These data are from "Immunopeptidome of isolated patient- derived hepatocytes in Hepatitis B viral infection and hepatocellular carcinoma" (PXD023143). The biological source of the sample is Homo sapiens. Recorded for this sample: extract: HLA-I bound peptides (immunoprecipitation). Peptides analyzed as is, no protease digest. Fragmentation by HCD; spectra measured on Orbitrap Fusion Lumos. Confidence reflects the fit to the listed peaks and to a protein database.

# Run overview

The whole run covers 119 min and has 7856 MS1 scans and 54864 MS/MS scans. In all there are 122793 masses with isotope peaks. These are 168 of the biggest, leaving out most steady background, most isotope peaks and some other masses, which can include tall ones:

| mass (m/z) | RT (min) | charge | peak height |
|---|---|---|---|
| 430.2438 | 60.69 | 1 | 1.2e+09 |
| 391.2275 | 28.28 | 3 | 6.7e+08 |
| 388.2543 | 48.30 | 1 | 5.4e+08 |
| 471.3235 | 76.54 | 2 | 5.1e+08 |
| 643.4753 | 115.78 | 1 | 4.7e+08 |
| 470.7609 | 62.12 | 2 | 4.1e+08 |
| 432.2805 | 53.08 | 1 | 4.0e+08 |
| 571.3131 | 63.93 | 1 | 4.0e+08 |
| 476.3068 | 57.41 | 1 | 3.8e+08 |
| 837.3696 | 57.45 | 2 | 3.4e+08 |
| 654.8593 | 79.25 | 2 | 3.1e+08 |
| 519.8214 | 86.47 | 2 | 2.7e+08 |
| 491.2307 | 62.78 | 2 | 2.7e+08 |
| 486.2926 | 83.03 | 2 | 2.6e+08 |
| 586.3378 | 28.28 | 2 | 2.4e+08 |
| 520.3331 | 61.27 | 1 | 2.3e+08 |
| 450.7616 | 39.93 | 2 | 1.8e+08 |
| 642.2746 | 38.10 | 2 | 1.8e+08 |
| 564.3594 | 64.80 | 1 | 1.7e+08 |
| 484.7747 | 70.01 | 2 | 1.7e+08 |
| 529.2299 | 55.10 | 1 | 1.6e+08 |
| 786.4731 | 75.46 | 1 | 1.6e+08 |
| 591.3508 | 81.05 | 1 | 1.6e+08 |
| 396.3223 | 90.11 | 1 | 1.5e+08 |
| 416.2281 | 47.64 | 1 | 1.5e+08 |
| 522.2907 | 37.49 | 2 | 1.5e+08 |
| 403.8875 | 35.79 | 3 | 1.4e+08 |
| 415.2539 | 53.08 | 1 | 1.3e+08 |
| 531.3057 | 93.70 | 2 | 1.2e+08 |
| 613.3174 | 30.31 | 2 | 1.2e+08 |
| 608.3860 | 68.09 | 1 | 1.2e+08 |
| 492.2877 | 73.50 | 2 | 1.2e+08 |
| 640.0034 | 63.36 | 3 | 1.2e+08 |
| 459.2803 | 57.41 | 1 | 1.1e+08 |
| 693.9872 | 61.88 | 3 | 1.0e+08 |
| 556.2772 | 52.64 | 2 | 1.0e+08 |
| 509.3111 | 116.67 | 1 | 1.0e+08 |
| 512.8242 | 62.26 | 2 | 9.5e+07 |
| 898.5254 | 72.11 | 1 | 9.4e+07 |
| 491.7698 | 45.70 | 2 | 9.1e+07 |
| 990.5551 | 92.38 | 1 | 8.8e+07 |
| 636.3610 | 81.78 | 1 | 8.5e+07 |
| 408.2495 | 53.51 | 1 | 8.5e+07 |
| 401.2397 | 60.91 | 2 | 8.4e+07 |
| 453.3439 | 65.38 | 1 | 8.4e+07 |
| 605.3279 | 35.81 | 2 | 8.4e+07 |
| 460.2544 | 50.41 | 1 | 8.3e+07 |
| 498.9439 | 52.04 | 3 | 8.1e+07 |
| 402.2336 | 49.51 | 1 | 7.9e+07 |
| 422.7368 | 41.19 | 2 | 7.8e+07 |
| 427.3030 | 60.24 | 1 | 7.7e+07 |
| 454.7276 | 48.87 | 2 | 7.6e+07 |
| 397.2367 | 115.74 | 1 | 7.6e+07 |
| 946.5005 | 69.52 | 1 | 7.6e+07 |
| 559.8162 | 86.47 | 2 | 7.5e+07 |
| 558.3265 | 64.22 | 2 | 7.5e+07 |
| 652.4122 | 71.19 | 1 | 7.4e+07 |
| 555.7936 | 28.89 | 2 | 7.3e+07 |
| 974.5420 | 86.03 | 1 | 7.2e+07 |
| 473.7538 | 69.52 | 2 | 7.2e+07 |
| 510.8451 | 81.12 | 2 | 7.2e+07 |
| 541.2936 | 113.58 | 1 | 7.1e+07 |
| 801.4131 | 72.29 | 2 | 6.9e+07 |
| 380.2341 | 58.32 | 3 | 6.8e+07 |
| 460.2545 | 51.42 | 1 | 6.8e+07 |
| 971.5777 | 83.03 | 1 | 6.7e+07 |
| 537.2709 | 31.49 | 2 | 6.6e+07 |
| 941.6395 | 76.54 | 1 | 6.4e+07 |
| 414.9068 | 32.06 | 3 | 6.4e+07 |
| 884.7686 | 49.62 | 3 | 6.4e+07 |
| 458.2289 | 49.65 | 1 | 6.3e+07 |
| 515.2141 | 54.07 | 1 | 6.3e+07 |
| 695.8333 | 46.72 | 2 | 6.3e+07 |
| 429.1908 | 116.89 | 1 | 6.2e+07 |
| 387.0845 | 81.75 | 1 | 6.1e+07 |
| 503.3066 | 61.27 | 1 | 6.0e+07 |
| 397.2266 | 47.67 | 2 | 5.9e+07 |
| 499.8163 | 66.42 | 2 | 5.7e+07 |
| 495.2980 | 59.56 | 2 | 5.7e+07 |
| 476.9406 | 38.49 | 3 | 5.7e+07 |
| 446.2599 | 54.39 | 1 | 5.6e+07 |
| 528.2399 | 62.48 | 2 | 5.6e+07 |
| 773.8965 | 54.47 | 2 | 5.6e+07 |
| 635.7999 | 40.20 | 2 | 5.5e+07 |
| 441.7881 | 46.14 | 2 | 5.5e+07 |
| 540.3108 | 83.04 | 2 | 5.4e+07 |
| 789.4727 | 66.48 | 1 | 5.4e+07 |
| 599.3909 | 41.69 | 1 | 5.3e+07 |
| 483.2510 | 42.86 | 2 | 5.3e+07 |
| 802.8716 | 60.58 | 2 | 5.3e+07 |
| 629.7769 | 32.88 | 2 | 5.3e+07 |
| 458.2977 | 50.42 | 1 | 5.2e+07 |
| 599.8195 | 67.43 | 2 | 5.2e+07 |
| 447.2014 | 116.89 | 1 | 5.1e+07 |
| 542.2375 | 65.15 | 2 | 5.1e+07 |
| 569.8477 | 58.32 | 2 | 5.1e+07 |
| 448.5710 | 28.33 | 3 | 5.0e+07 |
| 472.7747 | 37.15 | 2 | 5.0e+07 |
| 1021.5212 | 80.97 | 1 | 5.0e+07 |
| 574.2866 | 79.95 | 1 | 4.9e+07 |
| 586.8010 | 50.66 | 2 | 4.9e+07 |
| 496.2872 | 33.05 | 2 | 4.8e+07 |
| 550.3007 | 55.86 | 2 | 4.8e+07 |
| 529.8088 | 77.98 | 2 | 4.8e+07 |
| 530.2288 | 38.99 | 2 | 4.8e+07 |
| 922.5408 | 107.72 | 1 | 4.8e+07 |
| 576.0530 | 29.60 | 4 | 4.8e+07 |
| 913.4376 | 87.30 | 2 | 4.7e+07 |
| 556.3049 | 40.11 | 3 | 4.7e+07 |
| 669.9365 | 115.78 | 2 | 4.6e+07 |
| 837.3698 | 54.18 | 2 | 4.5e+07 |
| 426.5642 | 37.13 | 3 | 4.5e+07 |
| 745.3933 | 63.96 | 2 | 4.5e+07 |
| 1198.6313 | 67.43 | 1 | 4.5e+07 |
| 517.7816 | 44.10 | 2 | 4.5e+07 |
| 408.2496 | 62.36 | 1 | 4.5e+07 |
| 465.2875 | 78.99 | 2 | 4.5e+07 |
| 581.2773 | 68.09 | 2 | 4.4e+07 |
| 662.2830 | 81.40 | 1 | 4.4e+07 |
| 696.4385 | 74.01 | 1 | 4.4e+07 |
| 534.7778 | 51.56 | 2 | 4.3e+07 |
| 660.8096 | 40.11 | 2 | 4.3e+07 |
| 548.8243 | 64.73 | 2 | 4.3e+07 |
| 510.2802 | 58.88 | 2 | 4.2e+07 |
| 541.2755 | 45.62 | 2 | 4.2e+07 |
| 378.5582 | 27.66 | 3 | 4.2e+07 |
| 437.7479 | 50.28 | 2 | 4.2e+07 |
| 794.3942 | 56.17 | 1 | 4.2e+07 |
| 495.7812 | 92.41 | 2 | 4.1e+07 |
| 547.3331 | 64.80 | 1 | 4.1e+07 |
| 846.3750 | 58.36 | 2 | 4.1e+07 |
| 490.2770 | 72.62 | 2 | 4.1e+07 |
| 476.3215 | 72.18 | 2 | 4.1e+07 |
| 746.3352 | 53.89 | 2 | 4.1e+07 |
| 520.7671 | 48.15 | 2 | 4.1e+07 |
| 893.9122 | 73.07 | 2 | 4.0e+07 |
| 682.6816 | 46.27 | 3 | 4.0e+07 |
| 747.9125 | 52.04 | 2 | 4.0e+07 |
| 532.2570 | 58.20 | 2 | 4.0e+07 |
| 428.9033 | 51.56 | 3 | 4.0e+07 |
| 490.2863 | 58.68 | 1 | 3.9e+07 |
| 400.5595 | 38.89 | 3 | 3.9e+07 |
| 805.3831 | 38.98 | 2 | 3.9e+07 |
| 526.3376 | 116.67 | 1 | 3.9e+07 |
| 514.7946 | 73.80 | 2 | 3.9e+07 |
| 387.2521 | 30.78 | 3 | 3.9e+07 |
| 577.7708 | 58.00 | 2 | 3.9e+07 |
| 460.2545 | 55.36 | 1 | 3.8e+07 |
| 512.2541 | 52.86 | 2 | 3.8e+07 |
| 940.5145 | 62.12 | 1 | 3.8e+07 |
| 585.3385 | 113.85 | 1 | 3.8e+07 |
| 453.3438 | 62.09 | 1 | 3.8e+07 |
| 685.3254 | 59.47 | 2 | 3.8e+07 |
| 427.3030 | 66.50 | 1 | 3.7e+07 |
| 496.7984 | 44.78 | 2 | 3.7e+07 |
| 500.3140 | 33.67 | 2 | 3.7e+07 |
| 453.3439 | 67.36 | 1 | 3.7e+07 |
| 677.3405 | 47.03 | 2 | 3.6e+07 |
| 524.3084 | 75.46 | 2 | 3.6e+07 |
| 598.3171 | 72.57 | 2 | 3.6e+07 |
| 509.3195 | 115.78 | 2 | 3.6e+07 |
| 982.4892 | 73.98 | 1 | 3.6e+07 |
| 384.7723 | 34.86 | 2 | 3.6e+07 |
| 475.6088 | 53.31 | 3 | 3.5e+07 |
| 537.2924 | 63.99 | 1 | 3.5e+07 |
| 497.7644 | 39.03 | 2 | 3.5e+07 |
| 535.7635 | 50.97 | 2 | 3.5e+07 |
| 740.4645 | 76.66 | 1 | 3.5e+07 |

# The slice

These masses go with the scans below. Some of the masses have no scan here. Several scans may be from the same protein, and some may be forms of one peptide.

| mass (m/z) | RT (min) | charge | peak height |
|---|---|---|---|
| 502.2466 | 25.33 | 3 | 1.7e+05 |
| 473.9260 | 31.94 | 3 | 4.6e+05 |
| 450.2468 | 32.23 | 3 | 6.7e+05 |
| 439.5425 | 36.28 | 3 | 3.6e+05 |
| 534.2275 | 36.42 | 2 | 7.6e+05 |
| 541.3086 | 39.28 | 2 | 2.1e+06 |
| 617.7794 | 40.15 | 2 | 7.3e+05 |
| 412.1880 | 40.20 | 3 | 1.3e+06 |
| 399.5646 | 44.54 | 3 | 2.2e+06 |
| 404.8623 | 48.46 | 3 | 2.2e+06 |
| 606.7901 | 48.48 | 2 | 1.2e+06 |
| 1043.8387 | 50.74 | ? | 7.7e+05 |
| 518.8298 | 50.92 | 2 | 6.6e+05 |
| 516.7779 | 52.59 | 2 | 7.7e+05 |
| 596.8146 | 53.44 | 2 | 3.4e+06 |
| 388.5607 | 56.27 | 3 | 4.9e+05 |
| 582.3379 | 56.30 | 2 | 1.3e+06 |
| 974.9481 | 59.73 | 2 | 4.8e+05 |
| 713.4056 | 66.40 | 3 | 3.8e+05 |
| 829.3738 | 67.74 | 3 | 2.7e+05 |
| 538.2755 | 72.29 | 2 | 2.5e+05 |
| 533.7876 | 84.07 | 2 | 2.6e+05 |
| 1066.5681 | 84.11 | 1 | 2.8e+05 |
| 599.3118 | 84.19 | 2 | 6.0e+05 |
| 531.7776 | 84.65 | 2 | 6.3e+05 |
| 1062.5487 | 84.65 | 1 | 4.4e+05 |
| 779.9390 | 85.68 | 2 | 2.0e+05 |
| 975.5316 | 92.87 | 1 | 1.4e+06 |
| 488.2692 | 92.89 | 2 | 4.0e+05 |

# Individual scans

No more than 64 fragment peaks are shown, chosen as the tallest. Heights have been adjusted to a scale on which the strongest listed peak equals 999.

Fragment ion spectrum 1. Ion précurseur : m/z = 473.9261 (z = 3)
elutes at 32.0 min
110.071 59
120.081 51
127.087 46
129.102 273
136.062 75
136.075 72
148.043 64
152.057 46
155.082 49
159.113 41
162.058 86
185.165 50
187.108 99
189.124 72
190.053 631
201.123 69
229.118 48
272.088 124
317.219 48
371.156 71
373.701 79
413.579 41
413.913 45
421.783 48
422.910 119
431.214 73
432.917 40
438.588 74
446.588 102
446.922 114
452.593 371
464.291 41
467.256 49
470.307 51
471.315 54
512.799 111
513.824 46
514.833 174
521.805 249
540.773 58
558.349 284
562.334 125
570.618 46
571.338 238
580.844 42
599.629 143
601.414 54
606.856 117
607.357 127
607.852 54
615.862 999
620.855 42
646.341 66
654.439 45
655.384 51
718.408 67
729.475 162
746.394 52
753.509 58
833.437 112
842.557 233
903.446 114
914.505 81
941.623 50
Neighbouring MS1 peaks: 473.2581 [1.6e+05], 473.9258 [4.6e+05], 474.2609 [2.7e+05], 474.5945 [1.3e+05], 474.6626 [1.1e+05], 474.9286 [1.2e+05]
Best match: [+42.0106]-M[+15.9949]DSSVIQRKKVA (99%)
From: Kynurenine 3-monooxygenase (KMO, O15229)
Ions assigned: {"189.124": "y2", "317.219": "y3", "159.113": "y3++", "601.414": "y5", "729.475": "y6", "842.557": "y7", "421.783": "y7++", "941.623": "y8", "471.315": "y8++", "514.833": "y9++", "558.349": "y10++", "615.862": "y11++", "190.053": "b1", "606.856": "y11-H2O++", "162.058": "a1", "452.593": "precursor-CH4SO+++", "187.108": "internal SV", "607.357": "y11-H2O++ isotope"}

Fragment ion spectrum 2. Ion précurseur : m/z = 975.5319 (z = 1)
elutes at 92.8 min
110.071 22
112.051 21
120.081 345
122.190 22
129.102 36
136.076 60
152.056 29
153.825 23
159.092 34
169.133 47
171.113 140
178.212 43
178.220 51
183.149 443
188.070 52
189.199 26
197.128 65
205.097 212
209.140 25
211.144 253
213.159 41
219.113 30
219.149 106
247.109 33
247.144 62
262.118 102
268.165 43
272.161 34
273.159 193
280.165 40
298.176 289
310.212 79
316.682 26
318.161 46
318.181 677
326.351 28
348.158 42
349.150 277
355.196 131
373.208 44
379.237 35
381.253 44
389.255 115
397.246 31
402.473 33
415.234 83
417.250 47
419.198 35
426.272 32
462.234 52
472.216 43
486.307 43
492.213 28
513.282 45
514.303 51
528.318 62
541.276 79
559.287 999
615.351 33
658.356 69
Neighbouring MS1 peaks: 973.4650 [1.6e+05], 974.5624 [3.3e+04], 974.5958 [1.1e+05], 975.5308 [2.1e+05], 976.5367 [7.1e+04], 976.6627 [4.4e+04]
Best match: VAFVPISGW (99%)
From: Elongation factor 1-alpha 1 (EEF1A1, P68104) (or a close relative)
Ions assigned: {"205.097": "y1", "262.118": "y2", "349.150": "y3", "462.234": "y4", "559.287": "y5", "658.356": "y6", "171.113": "b2", "318.181": "b3", "417.250": "b4", "514.303": "b5", "541.276": "y5-H2O", "389.255": "a4", "486.307": "a5", "169.133": "internal VP-CO", "183.149": "internal PI-CO", "197.128": "internal VP", "211.144": "internal PI", "219.113": "internal AF", "219.149": "internal FV-CO", "247.144": "internal FV", "280.165": "internal PIS-H2O", "298.176": "internal PIS", "310.212": "internal VPI", "355.196": "internal PISG", "397.246": "internal VPIS", "415.234": "internal AFVP", "120.081": "immonium F", "159.092": "immonium W"}

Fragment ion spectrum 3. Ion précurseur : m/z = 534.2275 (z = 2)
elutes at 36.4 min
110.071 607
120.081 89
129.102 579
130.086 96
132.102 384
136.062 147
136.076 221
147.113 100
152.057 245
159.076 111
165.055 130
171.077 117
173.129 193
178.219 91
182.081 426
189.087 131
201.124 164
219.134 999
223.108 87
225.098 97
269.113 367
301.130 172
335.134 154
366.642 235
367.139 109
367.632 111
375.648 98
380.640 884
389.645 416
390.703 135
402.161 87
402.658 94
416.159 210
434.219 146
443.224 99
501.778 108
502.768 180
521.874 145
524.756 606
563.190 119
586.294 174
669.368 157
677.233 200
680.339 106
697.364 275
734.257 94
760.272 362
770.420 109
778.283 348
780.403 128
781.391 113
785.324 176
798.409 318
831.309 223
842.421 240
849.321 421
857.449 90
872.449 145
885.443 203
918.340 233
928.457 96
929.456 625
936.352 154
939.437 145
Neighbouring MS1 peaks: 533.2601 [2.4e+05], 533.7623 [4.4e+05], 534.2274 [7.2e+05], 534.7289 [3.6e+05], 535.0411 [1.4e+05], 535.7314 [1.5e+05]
Best match: HYDM[+15.9949]NTASL (99%)
From: Glucocorticoid receptor (NR3C1, P04150)
Ions assigned: {"132.102": "y1", "219.134": "y2", "301.130": "b2", "416.159": "b3", "563.190": "b4", "677.233": "b5", "778.283": "b6", "389.645": "b6++", "849.321": "b7", "936.352": "b8", "201.124": "y2-H2O", "760.272": "b6-H2O", "380.640": "b6-H2O++", "785.324": "b7-CH4SO", "831.309": "b7-H2O", "918.340": "b8-H2O", "159.076": "internal AS", "110.071": "immonium H", "136.076": "immonium Y"}

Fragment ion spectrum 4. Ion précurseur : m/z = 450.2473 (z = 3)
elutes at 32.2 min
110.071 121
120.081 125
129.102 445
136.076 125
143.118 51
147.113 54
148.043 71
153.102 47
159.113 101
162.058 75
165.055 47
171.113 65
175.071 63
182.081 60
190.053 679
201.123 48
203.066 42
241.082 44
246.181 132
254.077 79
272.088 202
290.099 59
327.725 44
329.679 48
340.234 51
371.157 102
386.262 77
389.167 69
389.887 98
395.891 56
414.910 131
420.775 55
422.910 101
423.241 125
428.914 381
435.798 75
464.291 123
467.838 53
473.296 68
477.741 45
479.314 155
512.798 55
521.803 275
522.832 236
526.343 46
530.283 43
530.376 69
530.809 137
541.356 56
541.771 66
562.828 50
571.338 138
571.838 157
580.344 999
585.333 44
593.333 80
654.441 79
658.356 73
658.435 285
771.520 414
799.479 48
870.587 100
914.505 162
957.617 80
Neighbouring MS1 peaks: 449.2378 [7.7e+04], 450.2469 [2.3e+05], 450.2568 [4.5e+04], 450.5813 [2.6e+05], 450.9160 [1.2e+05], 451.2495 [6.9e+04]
Compared with scan 1, this peptide measures about 71.04 Da lighter. Recurring here: that scan's b1. Moved by the same mass, divided by the ion's charge: scan 1's y3 to 246.181 (y2 here), y5 to 530.376 (y4 here), y6 to 658.435 (y5 here), y7 to 771.520 (y6 here), y7++ to 386.262 (y6++ here).
Best match: [+42.0106]-M[+15.9949]DSSVIQRKKV (99%)
From: Kynurenine 3-monooxygenase (KMO, O15229)
Ions assigned: {"246.181": "y2", "530.376": "y4", "658.435": "y5", "771.520": "y6", "386.262": "y6++", "870.587": "y7", "435.798": "y7++", "957.617": "y8", "479.314": "y8++", "522.832": "y9++", "580.344": "y10++", "190.053": "b1", "571.338": "y10-H2O++", "241.082": "b2-CH4SO", "162.058": "a1", "428.914": "precursor-CH4SO+++", "175.071": "internal SS", "203.066": "internal DS", "272.088": "internal DSS-H2O", "290.099": "internal DSS", "389.167": "internal DSSV", "526.343": "internal IQRK", "541.356": "internal QRKK", "571.838": "y10-H2O++ isotope"}

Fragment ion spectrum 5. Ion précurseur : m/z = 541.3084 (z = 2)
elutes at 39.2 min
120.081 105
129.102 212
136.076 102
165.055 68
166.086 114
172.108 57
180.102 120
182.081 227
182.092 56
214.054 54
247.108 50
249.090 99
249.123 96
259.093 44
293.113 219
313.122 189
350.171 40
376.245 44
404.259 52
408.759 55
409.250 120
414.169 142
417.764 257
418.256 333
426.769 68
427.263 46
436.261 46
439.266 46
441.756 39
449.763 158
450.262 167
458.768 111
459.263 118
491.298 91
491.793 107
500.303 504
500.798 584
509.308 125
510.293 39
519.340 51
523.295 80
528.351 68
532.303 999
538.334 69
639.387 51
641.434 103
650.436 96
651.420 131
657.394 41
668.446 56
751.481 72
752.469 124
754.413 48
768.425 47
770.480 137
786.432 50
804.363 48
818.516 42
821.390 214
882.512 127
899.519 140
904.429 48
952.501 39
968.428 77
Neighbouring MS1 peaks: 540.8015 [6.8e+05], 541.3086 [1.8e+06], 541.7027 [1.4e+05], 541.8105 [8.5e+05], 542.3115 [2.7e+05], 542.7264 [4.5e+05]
Best match: QAKKVITM[+15.9949]F (99%)
From: X-ray repair cross-complementing protein 5 (XRCC5, P13010)
Ions assigned: {"166.086": "y1", "313.122": "y2", "414.169": "y3", "754.413": "y6", "882.512": "y7", "441.756": "y7++", "668.446": "b6", "458.768": "b8++", "249.123": "y2-CH4SO", "350.171": "y3-CH4SO", "818.516": "y7-CH4SO", "182.092": "b2-H2O", "439.266": "b4-NH3", "538.334": "b5-NH3", "650.436": "b6-H2O", "651.420": "b6-NH3", "751.481": "b7-H2O", "752.469": "b7-NH3", "376.245": "b7-H2O++", "449.763": "b8-H2O++", "172.108": "a2", "509.308": "precursor-CH4SO++", "532.303": "precursor-H2O++", "120.081": "immonium F", "450.262": "b8-H2O++ isotope"}
Likely also present: KSKAIIEEY/2 at m/z 540.80, with y1 182.081, b5 528.351, b6 641.434, b7 770.480, b8 899.519, y8 952.501

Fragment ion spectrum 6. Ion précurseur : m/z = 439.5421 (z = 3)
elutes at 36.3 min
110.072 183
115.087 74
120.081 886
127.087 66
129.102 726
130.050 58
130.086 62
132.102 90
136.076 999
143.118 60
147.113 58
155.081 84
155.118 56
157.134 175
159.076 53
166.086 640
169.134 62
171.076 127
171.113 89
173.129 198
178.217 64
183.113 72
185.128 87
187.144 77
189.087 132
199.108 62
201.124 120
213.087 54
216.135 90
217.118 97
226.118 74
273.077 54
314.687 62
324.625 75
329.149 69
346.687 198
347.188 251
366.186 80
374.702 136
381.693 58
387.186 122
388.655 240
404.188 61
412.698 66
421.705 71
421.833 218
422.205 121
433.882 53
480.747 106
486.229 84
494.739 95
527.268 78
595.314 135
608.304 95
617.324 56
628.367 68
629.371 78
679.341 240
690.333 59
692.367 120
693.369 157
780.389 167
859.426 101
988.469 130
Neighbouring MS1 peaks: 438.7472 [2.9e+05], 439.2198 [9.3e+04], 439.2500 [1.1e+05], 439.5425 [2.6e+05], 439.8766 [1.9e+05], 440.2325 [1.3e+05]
Best match: KSKSADNQEYF (99%)
From: Rho-related BTB domain-containing protein 1 (RHOBTB1, O94844)
Ions assigned: {"166.086": "y1", "329.149": "y2", "216.135": "b2", "617.324": "b6", "366.186": "b7++", "859.426": "b8", "988.469": "b9", "494.739": "b9++", "199.108": "b2-NH3", "421.705": "b8-NH3++", "486.229": "b9-NH3++", "120.081": "immonium F", "136.076": "immonium Y"}

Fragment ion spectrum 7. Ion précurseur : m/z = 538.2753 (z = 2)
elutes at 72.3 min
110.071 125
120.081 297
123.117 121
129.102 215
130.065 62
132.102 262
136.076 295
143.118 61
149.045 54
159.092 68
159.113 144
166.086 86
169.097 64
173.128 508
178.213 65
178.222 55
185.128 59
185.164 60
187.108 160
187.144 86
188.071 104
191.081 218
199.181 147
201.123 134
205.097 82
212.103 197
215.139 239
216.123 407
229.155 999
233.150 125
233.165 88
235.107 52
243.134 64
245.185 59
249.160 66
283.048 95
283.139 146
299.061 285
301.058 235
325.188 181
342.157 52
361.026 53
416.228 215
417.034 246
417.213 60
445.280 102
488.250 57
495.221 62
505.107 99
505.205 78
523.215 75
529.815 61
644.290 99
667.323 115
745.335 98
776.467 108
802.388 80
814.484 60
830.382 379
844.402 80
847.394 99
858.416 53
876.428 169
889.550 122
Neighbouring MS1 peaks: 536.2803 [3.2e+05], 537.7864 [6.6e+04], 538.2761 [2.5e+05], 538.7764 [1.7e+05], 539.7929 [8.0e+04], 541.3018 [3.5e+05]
Best match: SSGGAYPNIPL (90%)
From: Mitochondrial-processing peptidase subunit alpha (PMPCA, Q10713)
Ions assigned: {"132.102": "y1", "229.155": "y2", "523.215": "b6", "847.394": "b9", "505.205": "b6-H2O", "830.382": "b9-NH3", "495.221": "a6", "325.188": "internal PNI", "488.250": "internal YPNI", "136.076": "immonium Y"}

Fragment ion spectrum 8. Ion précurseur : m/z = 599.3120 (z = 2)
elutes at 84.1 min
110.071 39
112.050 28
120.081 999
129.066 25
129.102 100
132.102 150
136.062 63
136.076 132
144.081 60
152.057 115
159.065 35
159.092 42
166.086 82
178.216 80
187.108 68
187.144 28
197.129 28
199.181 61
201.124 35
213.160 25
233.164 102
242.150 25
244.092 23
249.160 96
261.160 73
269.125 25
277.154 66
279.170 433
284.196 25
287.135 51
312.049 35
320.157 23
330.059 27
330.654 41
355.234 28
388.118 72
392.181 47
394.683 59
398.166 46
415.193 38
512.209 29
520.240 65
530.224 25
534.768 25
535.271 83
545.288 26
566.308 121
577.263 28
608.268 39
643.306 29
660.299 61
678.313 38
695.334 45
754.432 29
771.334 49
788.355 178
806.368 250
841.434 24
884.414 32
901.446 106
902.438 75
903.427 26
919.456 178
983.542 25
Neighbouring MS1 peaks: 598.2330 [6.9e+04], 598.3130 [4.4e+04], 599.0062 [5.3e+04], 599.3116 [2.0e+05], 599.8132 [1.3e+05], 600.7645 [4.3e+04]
Best match: YLDQGTQIFL (99%)
From: Protein-L-histidine N-pros-methyltransferase (METTL9, Q9H1A3)
Ions assigned: {"132.102": "y1", "279.170": "y2", "277.154": "b2", "392.181": "b3", "520.240": "b4", "577.263": "b5", "678.313": "b6", "806.368": "b7", "919.456": "b8", "261.160": "y2-H2O", "660.299": "b6-H2O", "788.355": "b7-H2O", "901.446": "b8-H2O", "249.160": "a2", "242.150": "internal QI", "244.092": "internal DQ", "269.125": "internal QGT-H2O", "287.135": "internal QGT", "415.193": "internal QGTQ", "120.081": "immonium F", "136.076": "immonium Y"}

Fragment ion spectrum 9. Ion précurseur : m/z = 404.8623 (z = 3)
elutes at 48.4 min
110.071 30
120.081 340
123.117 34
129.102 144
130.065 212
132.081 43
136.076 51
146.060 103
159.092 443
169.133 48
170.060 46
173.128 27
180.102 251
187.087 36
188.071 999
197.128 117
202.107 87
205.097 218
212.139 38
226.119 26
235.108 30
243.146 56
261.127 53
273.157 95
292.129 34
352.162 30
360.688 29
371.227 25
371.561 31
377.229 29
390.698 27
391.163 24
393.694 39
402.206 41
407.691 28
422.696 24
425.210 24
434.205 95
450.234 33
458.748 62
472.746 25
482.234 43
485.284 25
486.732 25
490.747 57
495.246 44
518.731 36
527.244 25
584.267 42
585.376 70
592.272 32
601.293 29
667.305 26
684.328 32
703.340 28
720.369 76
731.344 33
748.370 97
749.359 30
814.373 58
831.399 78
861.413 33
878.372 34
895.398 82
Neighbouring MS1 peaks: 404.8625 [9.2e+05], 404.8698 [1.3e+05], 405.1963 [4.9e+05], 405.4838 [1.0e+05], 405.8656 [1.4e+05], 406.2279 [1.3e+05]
Best match: IM[+15.9949]KDKDNFW (90%)
From: Actin-related protein 2 (ACTR2, P61160)
Ions assigned: {"205.097": "y1", "352.162": "y2", "261.127": "b2", "861.413": "b7", "187.087": "y1-H2O", "197.128": "b2-CH4SO", "422.696": "b7-NH3++", "391.163": "internal M[+15.9949]KD", "120.081": "immonium F", "159.092": "immonium W"}

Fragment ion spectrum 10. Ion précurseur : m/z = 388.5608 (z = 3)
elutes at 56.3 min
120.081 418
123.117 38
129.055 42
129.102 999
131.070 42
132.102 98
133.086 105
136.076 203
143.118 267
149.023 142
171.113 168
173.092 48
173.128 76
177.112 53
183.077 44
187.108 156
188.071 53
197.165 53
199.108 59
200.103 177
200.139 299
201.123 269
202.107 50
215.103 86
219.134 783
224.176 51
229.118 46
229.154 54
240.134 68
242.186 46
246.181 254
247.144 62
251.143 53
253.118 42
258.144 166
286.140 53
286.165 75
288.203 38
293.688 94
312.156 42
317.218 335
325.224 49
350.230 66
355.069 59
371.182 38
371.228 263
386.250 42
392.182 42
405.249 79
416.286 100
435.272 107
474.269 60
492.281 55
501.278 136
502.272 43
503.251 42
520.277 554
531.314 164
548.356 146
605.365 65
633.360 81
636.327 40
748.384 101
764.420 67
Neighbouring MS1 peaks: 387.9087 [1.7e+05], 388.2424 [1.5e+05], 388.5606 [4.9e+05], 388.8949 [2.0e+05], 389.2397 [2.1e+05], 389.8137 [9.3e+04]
Best match: KLYDIDVAKV (99%)
From: Large ribosomal subunit protein uL23 (RPL23A, P62750)
Ions assigned: {"246.181": "y2", "317.218": "y3", "416.286": "y4", "531.314": "y5", "242.186": "b2", "405.249": "b3", "520.277": "b4", "633.360": "b5", "748.384": "b6", "229.154": "y2-NH3", "224.176": "b2-H2O", "503.251": "b4-NH3", "492.281": "a4", "605.365": "a5", "286.140": "internal DVA", "392.182": "internal LYD", "136.076": "immonium Y"}
Likely also present: RTKDILIRF/3 at m/z 387.91, with b3 386.250, y3 435.272, b4 501.278, y4 548.356

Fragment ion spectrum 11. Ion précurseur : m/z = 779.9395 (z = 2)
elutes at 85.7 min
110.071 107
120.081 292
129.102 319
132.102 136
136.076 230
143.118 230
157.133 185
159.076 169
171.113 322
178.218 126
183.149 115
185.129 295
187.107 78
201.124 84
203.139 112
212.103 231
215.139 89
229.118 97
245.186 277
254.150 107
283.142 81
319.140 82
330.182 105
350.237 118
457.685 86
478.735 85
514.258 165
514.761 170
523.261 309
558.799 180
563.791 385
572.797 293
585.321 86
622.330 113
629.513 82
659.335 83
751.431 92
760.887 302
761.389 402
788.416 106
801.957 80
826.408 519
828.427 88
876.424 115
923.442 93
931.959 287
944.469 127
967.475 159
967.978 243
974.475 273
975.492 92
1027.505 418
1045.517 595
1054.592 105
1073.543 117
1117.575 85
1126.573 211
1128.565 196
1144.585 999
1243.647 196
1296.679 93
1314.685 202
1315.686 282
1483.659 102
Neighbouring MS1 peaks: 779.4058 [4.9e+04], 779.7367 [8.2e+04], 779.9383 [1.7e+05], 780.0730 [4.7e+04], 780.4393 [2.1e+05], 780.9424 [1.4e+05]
Best match: AVSADSKGLDTVVALL (99%)
From: Mitochondrial-processing peptidase subunit alpha (PMPCA, Q10713)
Ions assigned: {"132.102": "y1", "245.186": "y2", "171.113": "b2", "659.335": "b7", "944.469": "b10", "1045.517": "b11", "523.261": "b11++", "1144.585": "b12", "572.797": "b12++", "1243.647": "b13", "622.330": "b13++", "1314.685": "b14", "1027.505": "b11-H2O", "514.258": "b11-H2O++", "1126.573": "b12-H2O", "563.791": "b12-H2O++", "1296.679": "b14-H2O", "143.118": "a2", "157.133": "internal AL-CO", "159.076": "internal SA", "185.129": "internal AL", "187.107": "internal VS", "201.124": "internal TV", "229.118": "internal LD", "514.761": "b11-H2O++ isotope", "1315.686": "b14 isotope"}

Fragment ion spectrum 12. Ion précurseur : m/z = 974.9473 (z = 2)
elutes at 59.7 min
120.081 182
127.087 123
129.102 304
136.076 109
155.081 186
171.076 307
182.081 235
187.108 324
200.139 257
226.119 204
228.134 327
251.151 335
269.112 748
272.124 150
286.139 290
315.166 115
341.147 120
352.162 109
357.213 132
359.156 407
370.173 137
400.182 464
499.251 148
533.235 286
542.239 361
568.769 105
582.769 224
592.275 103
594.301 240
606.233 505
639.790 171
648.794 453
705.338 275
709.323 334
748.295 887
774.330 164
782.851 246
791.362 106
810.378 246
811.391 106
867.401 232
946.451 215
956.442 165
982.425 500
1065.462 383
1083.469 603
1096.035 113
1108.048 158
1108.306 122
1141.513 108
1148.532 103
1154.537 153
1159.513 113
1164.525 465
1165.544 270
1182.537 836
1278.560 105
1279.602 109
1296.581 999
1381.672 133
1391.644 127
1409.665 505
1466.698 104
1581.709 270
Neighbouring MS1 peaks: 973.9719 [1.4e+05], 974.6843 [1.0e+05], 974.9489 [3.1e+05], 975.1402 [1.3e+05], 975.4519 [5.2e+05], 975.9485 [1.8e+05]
Best match: LHAGSGADTGDTVNIGDVSY (99%)
From: von Willebrand factor A domain-containing protein 8 (VWA8, A3KMH1)
Ions assigned: {"182.081": "y1", "269.112": "y2", "251.151": "b2", "594.301": "b7", "709.323": "b8", "810.378": "b9", "867.401": "b10", "982.425": "b11", "1083.469": "b12", "542.239": "b12++", "1182.537": "b13", "1296.581": "b14", "648.794": "b14++", "1409.665": "b15", "705.338": "b15++", "1466.698": "b16", "1581.709": "b17", "791.362": "b17++", "1065.462": "b12-H2O", "533.235": "b12-H2O++", "1164.525": "b13-H2O", "582.769": "b13-H2O++", "1278.560": "b14-H2O", "639.790": "b14-H2O++", "1391.644": "b15-H2O", "782.851": "b17-NH3++", "1154.537": "a13", "1381.672": "a15", "187.108": "internal VS", "200.139": "internal NI-CO", "228.134": "internal NI", "272.124": "internal GDV", "286.139": "internal IGD", "315.166": "internal TVN", "359.156": "internal GDVS", "400.182": "internal NIGD", "136.076": "immonium Y"}

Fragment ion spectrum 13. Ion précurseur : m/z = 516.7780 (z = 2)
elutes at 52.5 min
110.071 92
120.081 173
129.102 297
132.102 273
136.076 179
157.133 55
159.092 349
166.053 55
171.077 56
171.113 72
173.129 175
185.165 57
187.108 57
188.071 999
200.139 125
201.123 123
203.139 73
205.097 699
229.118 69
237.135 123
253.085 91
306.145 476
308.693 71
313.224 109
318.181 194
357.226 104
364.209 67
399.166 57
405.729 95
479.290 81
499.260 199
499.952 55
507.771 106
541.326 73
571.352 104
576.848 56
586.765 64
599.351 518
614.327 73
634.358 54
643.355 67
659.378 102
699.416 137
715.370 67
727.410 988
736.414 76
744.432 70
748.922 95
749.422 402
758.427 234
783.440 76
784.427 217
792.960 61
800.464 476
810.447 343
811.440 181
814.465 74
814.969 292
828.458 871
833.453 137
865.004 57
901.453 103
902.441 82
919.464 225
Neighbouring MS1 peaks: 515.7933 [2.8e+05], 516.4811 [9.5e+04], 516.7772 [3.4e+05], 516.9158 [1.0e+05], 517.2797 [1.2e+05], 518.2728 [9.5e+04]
Best match: ISRLEQTW (99%)
From: SH2 domain-containing protein 3C (SH2D3C, Q8N5H7)
Ions assigned: {"205.097": "y1", "306.145": "y2", "919.464": "y7", "201.123": "b2", "357.226": "b3", "599.351": "b5", "727.410": "b6", "364.209": "b6++", "828.458": "b7", "901.453": "y7-H2O", "902.441": "y7-NH3", "810.447": "b7-H2O", "405.729": "b7-H2O++", "173.129": "a2", "699.416": "a6", "800.464": "a7", "507.771": "precursor-H2O++", "159.092": "immonium W"}

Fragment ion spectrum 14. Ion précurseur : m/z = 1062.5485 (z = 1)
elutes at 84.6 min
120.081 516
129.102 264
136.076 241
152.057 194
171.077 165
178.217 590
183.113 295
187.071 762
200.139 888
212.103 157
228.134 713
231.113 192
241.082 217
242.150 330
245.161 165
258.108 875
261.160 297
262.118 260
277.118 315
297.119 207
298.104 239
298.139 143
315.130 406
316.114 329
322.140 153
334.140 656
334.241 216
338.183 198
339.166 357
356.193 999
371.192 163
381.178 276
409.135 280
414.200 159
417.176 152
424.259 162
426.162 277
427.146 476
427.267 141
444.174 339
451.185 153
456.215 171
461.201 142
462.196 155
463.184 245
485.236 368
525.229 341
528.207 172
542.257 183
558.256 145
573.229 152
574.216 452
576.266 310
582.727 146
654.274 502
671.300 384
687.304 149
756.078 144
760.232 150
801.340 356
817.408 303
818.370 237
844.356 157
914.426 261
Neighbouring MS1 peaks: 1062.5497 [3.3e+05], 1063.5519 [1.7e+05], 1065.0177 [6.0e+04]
Best match: NLQEGEFLL (99%)
From: Aryl hydrocarbon receptor (AHR, P35869)
Ions assigned: {"228.134": "b2", "356.193": "b3", "485.236": "b4", "542.257": "b5", "671.300": "b6", "818.370": "b7", "817.408": "y7-H2O", "525.229": "b5-NH3", "654.274": "b6-NH3", "801.340": "b7-NH3", "914.426": "b8-NH3", "200.139": "a2", "297.119": "internal QEG-H2O", "298.104": "internal EGE-H2O", "315.130": "internal QEG", "316.114": "internal EGE", "334.140": "internal GEF", "371.192": "internal LQE", "444.174": "internal QEGE", "463.184": "internal EGEF", "120.081": "immonium F"}

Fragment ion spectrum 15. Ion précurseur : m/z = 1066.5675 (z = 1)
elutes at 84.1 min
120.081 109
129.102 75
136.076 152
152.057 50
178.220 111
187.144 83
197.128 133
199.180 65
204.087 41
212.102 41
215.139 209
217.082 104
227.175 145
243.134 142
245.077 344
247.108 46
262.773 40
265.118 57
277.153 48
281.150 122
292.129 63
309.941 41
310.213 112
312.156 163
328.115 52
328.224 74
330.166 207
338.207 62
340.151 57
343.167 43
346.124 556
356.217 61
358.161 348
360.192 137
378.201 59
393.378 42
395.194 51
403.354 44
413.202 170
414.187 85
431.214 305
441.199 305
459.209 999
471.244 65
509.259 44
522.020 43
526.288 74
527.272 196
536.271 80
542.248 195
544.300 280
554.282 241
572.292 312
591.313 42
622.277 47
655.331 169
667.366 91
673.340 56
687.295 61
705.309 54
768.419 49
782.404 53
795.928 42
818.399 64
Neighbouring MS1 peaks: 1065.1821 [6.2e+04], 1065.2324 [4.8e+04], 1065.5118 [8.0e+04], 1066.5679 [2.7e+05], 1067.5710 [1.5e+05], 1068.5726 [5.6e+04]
Best match: LTDEILTYV (98%)
From: Aryl hydrocarbon receptor (AHR, P35869)
Ions assigned: {"281.150": "y2", "215.139": "b2", "330.166": "b3", "459.209": "b4", "572.292": "b5", "441.199": "b4-H2O", "554.282": "b5-H2O", "667.366": "b6-H2O", "768.419": "b7-H2O", "187.144": "a2", "431.214": "a4", "544.300": "a5", "310.213": "internal ILT-H2O", "328.115": "internal TDE-H2O", "328.224": "internal ILT", "338.207": "internal EIL-H2O", "340.151": "internal DEI-H2O", "346.124": "internal TDE", "356.217": "internal EIL", "358.161": "internal DEI", "360.192": "internal LTY-H2O", "378.201": "internal LTY", "471.244": "internal DEIL", "136.076": "immonium Y"}

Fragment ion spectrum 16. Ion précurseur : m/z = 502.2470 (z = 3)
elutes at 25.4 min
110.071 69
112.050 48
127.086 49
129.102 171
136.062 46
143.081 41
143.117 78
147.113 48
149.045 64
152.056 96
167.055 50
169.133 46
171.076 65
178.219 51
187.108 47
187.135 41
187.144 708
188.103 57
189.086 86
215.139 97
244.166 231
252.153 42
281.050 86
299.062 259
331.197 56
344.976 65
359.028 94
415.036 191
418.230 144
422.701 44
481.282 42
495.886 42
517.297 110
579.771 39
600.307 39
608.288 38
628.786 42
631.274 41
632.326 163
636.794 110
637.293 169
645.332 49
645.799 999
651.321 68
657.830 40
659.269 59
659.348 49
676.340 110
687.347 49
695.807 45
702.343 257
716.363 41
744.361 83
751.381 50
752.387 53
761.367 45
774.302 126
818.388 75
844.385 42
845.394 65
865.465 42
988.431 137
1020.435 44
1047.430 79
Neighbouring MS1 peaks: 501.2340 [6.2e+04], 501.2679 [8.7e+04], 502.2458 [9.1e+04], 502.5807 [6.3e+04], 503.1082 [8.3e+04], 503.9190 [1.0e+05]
Best match: TINRDSGEDVSSPK (99%)
From: von Willebrand factor A domain-containing protein 8 (VWA8, A3KMH1)
Ions assigned: {"147.113": "y1", "244.166": "y2", "331.197": "y3", "418.230": "y4", "517.297": "y5", "632.326": "y6", "761.367": "y7", "818.388": "y8", "645.799": "y12++", "702.343": "y13++", "215.139": "b2", "600.307": "b5", "687.347": "b6", "744.361": "b7", "988.431": "b9", "129.102": "y1-H2O", "579.771": "y11-H2O++", "636.794": "y12-H2O++", "187.144": "a2", "659.348": "a6", "716.363": "a7", "187.108": "internal VS", "637.293": "y12-H2O++ isotope"}

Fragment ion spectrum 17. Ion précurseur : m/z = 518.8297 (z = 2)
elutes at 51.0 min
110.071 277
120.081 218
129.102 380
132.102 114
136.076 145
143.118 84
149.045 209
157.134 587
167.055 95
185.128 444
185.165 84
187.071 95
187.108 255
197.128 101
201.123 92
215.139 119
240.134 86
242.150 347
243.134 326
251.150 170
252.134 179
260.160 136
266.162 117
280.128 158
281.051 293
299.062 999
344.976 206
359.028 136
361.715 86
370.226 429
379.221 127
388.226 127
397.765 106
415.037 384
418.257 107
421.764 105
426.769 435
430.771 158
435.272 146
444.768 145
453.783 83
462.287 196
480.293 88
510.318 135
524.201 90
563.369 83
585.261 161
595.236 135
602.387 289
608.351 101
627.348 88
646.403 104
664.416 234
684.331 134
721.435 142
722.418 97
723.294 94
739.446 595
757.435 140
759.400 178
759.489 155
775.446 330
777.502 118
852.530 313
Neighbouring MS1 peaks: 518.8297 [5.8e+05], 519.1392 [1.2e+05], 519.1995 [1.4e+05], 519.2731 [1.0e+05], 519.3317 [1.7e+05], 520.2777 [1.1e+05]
Best match: ALLHKTIQL (99%)
From: SH2 domain-containing protein 3C (SH2D3C, Q8N5H7)
Ions assigned: {"132.102": "y1", "260.160": "y2", "602.387": "y5", "739.446": "y6", "370.226": "y6++", "852.530": "y7", "426.769": "y7++", "185.128": "b2", "435.272": "b4", "563.369": "b5", "664.416": "b6", "777.502": "b7", "242.150": "y2-H2O", "243.134": "y2-NH3", "721.435": "y6-H2O", "722.418": "y6-NH3", "361.715": "y6-NH3++", "418.257": "y7-NH3++", "646.403": "b6-H2O", "759.489": "b7-H2O", "444.768": "b8-NH3++", "157.134": "a2", "510.318": "precursor-NH3++", "197.128": "internal TI-H2O", "215.139": "internal TI", "251.150": "internal LH", "266.162": "internal HK", "480.293": "internal LHKT", "110.071": "immonium H"}

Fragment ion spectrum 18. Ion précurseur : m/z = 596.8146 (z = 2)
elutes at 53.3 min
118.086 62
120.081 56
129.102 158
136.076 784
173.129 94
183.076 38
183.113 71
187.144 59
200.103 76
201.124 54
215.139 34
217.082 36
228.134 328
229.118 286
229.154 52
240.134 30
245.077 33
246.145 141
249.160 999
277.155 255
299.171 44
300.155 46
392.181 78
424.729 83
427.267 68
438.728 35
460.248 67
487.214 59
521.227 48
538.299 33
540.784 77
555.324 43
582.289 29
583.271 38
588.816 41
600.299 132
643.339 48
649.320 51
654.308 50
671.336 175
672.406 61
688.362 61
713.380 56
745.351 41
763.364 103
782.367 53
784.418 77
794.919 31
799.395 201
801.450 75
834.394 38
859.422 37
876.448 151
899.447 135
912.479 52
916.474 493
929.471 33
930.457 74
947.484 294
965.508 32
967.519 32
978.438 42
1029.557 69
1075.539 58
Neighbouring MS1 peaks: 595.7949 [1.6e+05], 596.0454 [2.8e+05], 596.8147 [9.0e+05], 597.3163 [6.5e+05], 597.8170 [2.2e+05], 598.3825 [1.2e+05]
Best match: YLDEKNLAQV (99%)
From: Formimidoyltransferase-cyclodeaminase (FTCD, O95954)
Ions assigned: {"118.086": "y1", "246.145": "y2", "672.406": "y6", "801.450": "y7", "916.474": "y8", "1029.557": "y9", "277.155": "b2", "392.181": "b3", "521.227": "b4", "649.320": "b5", "763.364": "b6", "876.448": "b7", "438.728": "b7++", "947.484": "b8", "1075.539": "b9", "228.134": "y2-H2O", "229.118": "y2-NH3", "299.171": "y3-H2O", "300.155": "y3-NH3", "784.418": "y7-NH3", "899.447": "y8-NH3", "745.351": "b6-H2O", "859.422": "b7-NH3", "929.471": "b8-H2O", "930.457": "b8-NH3", "249.160": "a2", "200.103": "internal AQ", "217.082": "internal DE-CO", "245.077": "internal DE", "427.267": "internal KNLA", "487.214": "internal DEKN", "136.076": "immonium Y"}

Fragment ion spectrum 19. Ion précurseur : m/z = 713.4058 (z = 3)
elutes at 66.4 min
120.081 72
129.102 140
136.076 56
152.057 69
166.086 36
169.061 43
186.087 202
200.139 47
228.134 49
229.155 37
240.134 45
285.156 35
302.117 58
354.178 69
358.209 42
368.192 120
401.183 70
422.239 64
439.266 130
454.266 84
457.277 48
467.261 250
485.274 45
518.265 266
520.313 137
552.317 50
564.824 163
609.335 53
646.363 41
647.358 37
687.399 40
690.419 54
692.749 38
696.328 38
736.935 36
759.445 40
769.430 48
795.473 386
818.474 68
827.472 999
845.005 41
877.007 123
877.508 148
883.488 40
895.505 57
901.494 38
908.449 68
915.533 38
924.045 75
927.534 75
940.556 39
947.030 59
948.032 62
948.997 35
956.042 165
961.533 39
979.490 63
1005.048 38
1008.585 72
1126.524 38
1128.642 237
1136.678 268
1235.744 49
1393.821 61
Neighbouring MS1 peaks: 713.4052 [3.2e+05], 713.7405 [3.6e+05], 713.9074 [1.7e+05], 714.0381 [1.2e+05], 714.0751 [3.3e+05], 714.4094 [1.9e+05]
Best match: GGIGTVPVGRVETGVLKPGM[+15.9949]VV (90%)
From: Elongation factor 1-alpha 1 (EEF1A1, P68104) (or a close relative)
Ions assigned: {"518.265": "y5", "646.363": "y6", "759.445": "y7", "915.533": "y9", "827.472": "y16++", "877.007": "y17++", "927.534": "y18++", "956.042": "y19++", "228.134": "b3", "285.156": "b4", "485.274": "b6", "961.533": "b20++", "454.266": "y5-CH4SO", "1393.821": "y14-CH4SO", "795.473": "y16-CH4SO++", "818.474": "y16-H2O++", "845.005": "y17-CH4SO++", "924.045": "y19-CH4SO++", "947.030": "y19-H2O++", "368.192": "b5-H2O", "467.261": "b6-H2O", "200.139": "a3", "457.277": "a6", "302.117": "internal PGM[+15.9949]", "401.183": "internal PGM[+15.9949]V", "877.508": "y17++ isotope"}

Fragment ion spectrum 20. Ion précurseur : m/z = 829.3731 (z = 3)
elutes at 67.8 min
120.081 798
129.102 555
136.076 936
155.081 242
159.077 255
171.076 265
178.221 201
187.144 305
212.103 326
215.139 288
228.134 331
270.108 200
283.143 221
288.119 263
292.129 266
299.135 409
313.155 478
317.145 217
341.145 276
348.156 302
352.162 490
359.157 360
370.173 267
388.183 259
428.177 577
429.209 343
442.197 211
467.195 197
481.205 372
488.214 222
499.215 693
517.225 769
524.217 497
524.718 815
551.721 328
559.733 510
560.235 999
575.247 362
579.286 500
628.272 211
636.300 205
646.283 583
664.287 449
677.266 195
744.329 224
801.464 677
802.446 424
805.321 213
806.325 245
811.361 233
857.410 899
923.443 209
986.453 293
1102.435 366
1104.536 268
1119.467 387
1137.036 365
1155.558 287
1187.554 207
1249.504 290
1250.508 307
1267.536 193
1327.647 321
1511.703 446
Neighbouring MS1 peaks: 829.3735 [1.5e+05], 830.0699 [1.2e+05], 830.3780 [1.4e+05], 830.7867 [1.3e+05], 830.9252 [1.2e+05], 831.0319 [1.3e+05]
Best match: no reliable match

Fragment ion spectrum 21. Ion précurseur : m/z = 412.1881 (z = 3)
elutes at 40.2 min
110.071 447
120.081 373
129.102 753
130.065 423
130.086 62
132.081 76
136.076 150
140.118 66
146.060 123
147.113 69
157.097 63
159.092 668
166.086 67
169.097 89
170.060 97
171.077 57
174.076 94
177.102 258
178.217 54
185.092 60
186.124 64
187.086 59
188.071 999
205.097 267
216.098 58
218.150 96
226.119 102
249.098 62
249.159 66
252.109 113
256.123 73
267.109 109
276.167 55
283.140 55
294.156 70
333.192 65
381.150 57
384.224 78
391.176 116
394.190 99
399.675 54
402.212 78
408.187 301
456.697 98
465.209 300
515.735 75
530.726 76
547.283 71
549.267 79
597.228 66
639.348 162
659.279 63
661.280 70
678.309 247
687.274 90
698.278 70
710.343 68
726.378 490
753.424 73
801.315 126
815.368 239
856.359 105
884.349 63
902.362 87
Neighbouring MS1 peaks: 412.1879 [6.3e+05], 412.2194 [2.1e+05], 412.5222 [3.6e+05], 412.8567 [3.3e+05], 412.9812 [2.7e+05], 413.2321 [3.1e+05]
Best match: KGFSEEHNTW (99%)
From: Chromobox protein homolog 5 (CBX5, P45973)
Ions assigned: {"205.097": "y1", "902.362": "y7", "186.124": "b2", "333.192": "b3", "549.267": "b5", "678.309": "b6", "815.368": "b7", "408.187": "b7++", "465.209": "b8++", "515.735": "b9++", "187.086": "y1-H2O", "884.349": "y7-H2O", "169.097": "b2-NH3", "402.212": "b4-H2O", "661.280": "b6-NH3", "399.675": "b7-NH3++", "456.697": "b8-NH3++", "381.150": "internal EHN", "110.071": "immonium H", "120.081": "immonium F", "159.092": "immonium W"}

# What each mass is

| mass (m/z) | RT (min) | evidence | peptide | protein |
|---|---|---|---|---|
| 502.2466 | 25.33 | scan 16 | TINRDSGEDVSSPK | VWA8 |
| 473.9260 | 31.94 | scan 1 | [+42.0106]-M[+15.9949]DSSVIQRKKVA | KMO |
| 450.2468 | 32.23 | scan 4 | [+42.0106]-M[+15.9949]DSSVIQRKKV | KMO |
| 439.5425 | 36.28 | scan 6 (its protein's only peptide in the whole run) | KSKSADNQEYF | RHOBTB1 (rests on one peptide) |
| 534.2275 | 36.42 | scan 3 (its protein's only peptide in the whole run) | HYDM[+15.9949]NTASL | NR3C1 (rests on one peptide) |
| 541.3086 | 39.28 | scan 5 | QAKKVITM[+15.9949]F | XRCC5 |
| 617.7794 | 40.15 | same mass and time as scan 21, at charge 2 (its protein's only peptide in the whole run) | KGFSEEHNTW | CBX5 (rests on one peptide) |
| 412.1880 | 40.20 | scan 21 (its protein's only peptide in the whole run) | KGFSEEHNTW | CBX5 (rests on one peptide) |
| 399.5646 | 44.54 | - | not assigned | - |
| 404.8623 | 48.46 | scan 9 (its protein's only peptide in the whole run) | IM[+15.9949]KDKDNFW | ACTR2 (rests on one peptide) |
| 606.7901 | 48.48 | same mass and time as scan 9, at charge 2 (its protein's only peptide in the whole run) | IM[+15.9949]KDKDNFW | ACTR2 (rests on one peptide) |
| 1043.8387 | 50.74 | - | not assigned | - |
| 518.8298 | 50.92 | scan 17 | ALLHKTIQL | SH2D3C |
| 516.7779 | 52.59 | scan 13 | ISRLEQTW | SH2D3C |
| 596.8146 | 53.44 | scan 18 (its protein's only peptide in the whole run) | YLDEKNLAQV | FTCD (rests on one peptide) |
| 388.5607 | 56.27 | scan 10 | KLYDIDVAKV | RPL23A |
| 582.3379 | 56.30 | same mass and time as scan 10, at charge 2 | KLYDIDVAKV | RPL23A |
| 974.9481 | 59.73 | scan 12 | LHAGSGADTGDTVNIGDVSY | VWA8 |
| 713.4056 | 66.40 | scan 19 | GGIGTVPVGRVETGVLKPGM[+15.9949]VV | EEF1A1 (or a close relative) |
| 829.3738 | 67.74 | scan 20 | not assigned | - |
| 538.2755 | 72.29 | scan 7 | SSGGAYPNIPL | PMPCA |
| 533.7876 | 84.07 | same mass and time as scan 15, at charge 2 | LTDEILTYV | AHR |
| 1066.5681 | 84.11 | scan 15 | LTDEILTYV | AHR |
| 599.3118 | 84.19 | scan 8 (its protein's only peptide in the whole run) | YLDQGTQIFL | METTL9 (rests on one peptide) |
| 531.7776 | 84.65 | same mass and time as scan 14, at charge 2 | NLQEGEFLL | AHR |
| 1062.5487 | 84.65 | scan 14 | NLQEGEFLL | AHR |
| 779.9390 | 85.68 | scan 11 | AVSADSKGLDTVVALL | PMPCA |
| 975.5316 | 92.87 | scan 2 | VAFVPISGW | EEF1A1 (or a close relative) |
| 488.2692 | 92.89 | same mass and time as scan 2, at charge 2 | VAFVPISGW | EEF1A1 (or a close relative) |

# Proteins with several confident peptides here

- Scans 1 and 4: 2 peptides of Kynurenine 3-monooxygenase (KMO, O15229). These scans cover residues 1-12 of its 486 residues.
- Scans 2 and 19: 2 peptides of Elongation factor 1-alpha 1 (EEF1A1, P68104). These scans cover residues 188-196 and 257-278 of its 462 residues. Each could also come from a close relative.
- Scans 7 and 11: 2 peptides of Mitochondrial-processing peptidase subunit alpha (PMPCA, Q10713). These scans cover residues 34-44 and 152-167 of its 525 residues.
- Scans 12 and 16: 2 peptides of von Willebrand factor A domain-containing protein 8 (VWA8, A3KMH1). These scans cover residues 46-65 and 1539-1552 of its 1905 residues.
- Scans 13 and 17: 2 peptides of SH2 domain-containing protein 3C (SH2D3C, Q8N5H7). These scans cover residues 663-671 and 697-704 of its 860 residues.
- Scans 14 and 15: 2 peptides of Aryl hydrocarbon receptor (AHR, P35869). These scans cover residues 111-119 and 577-585 of its 848 residues.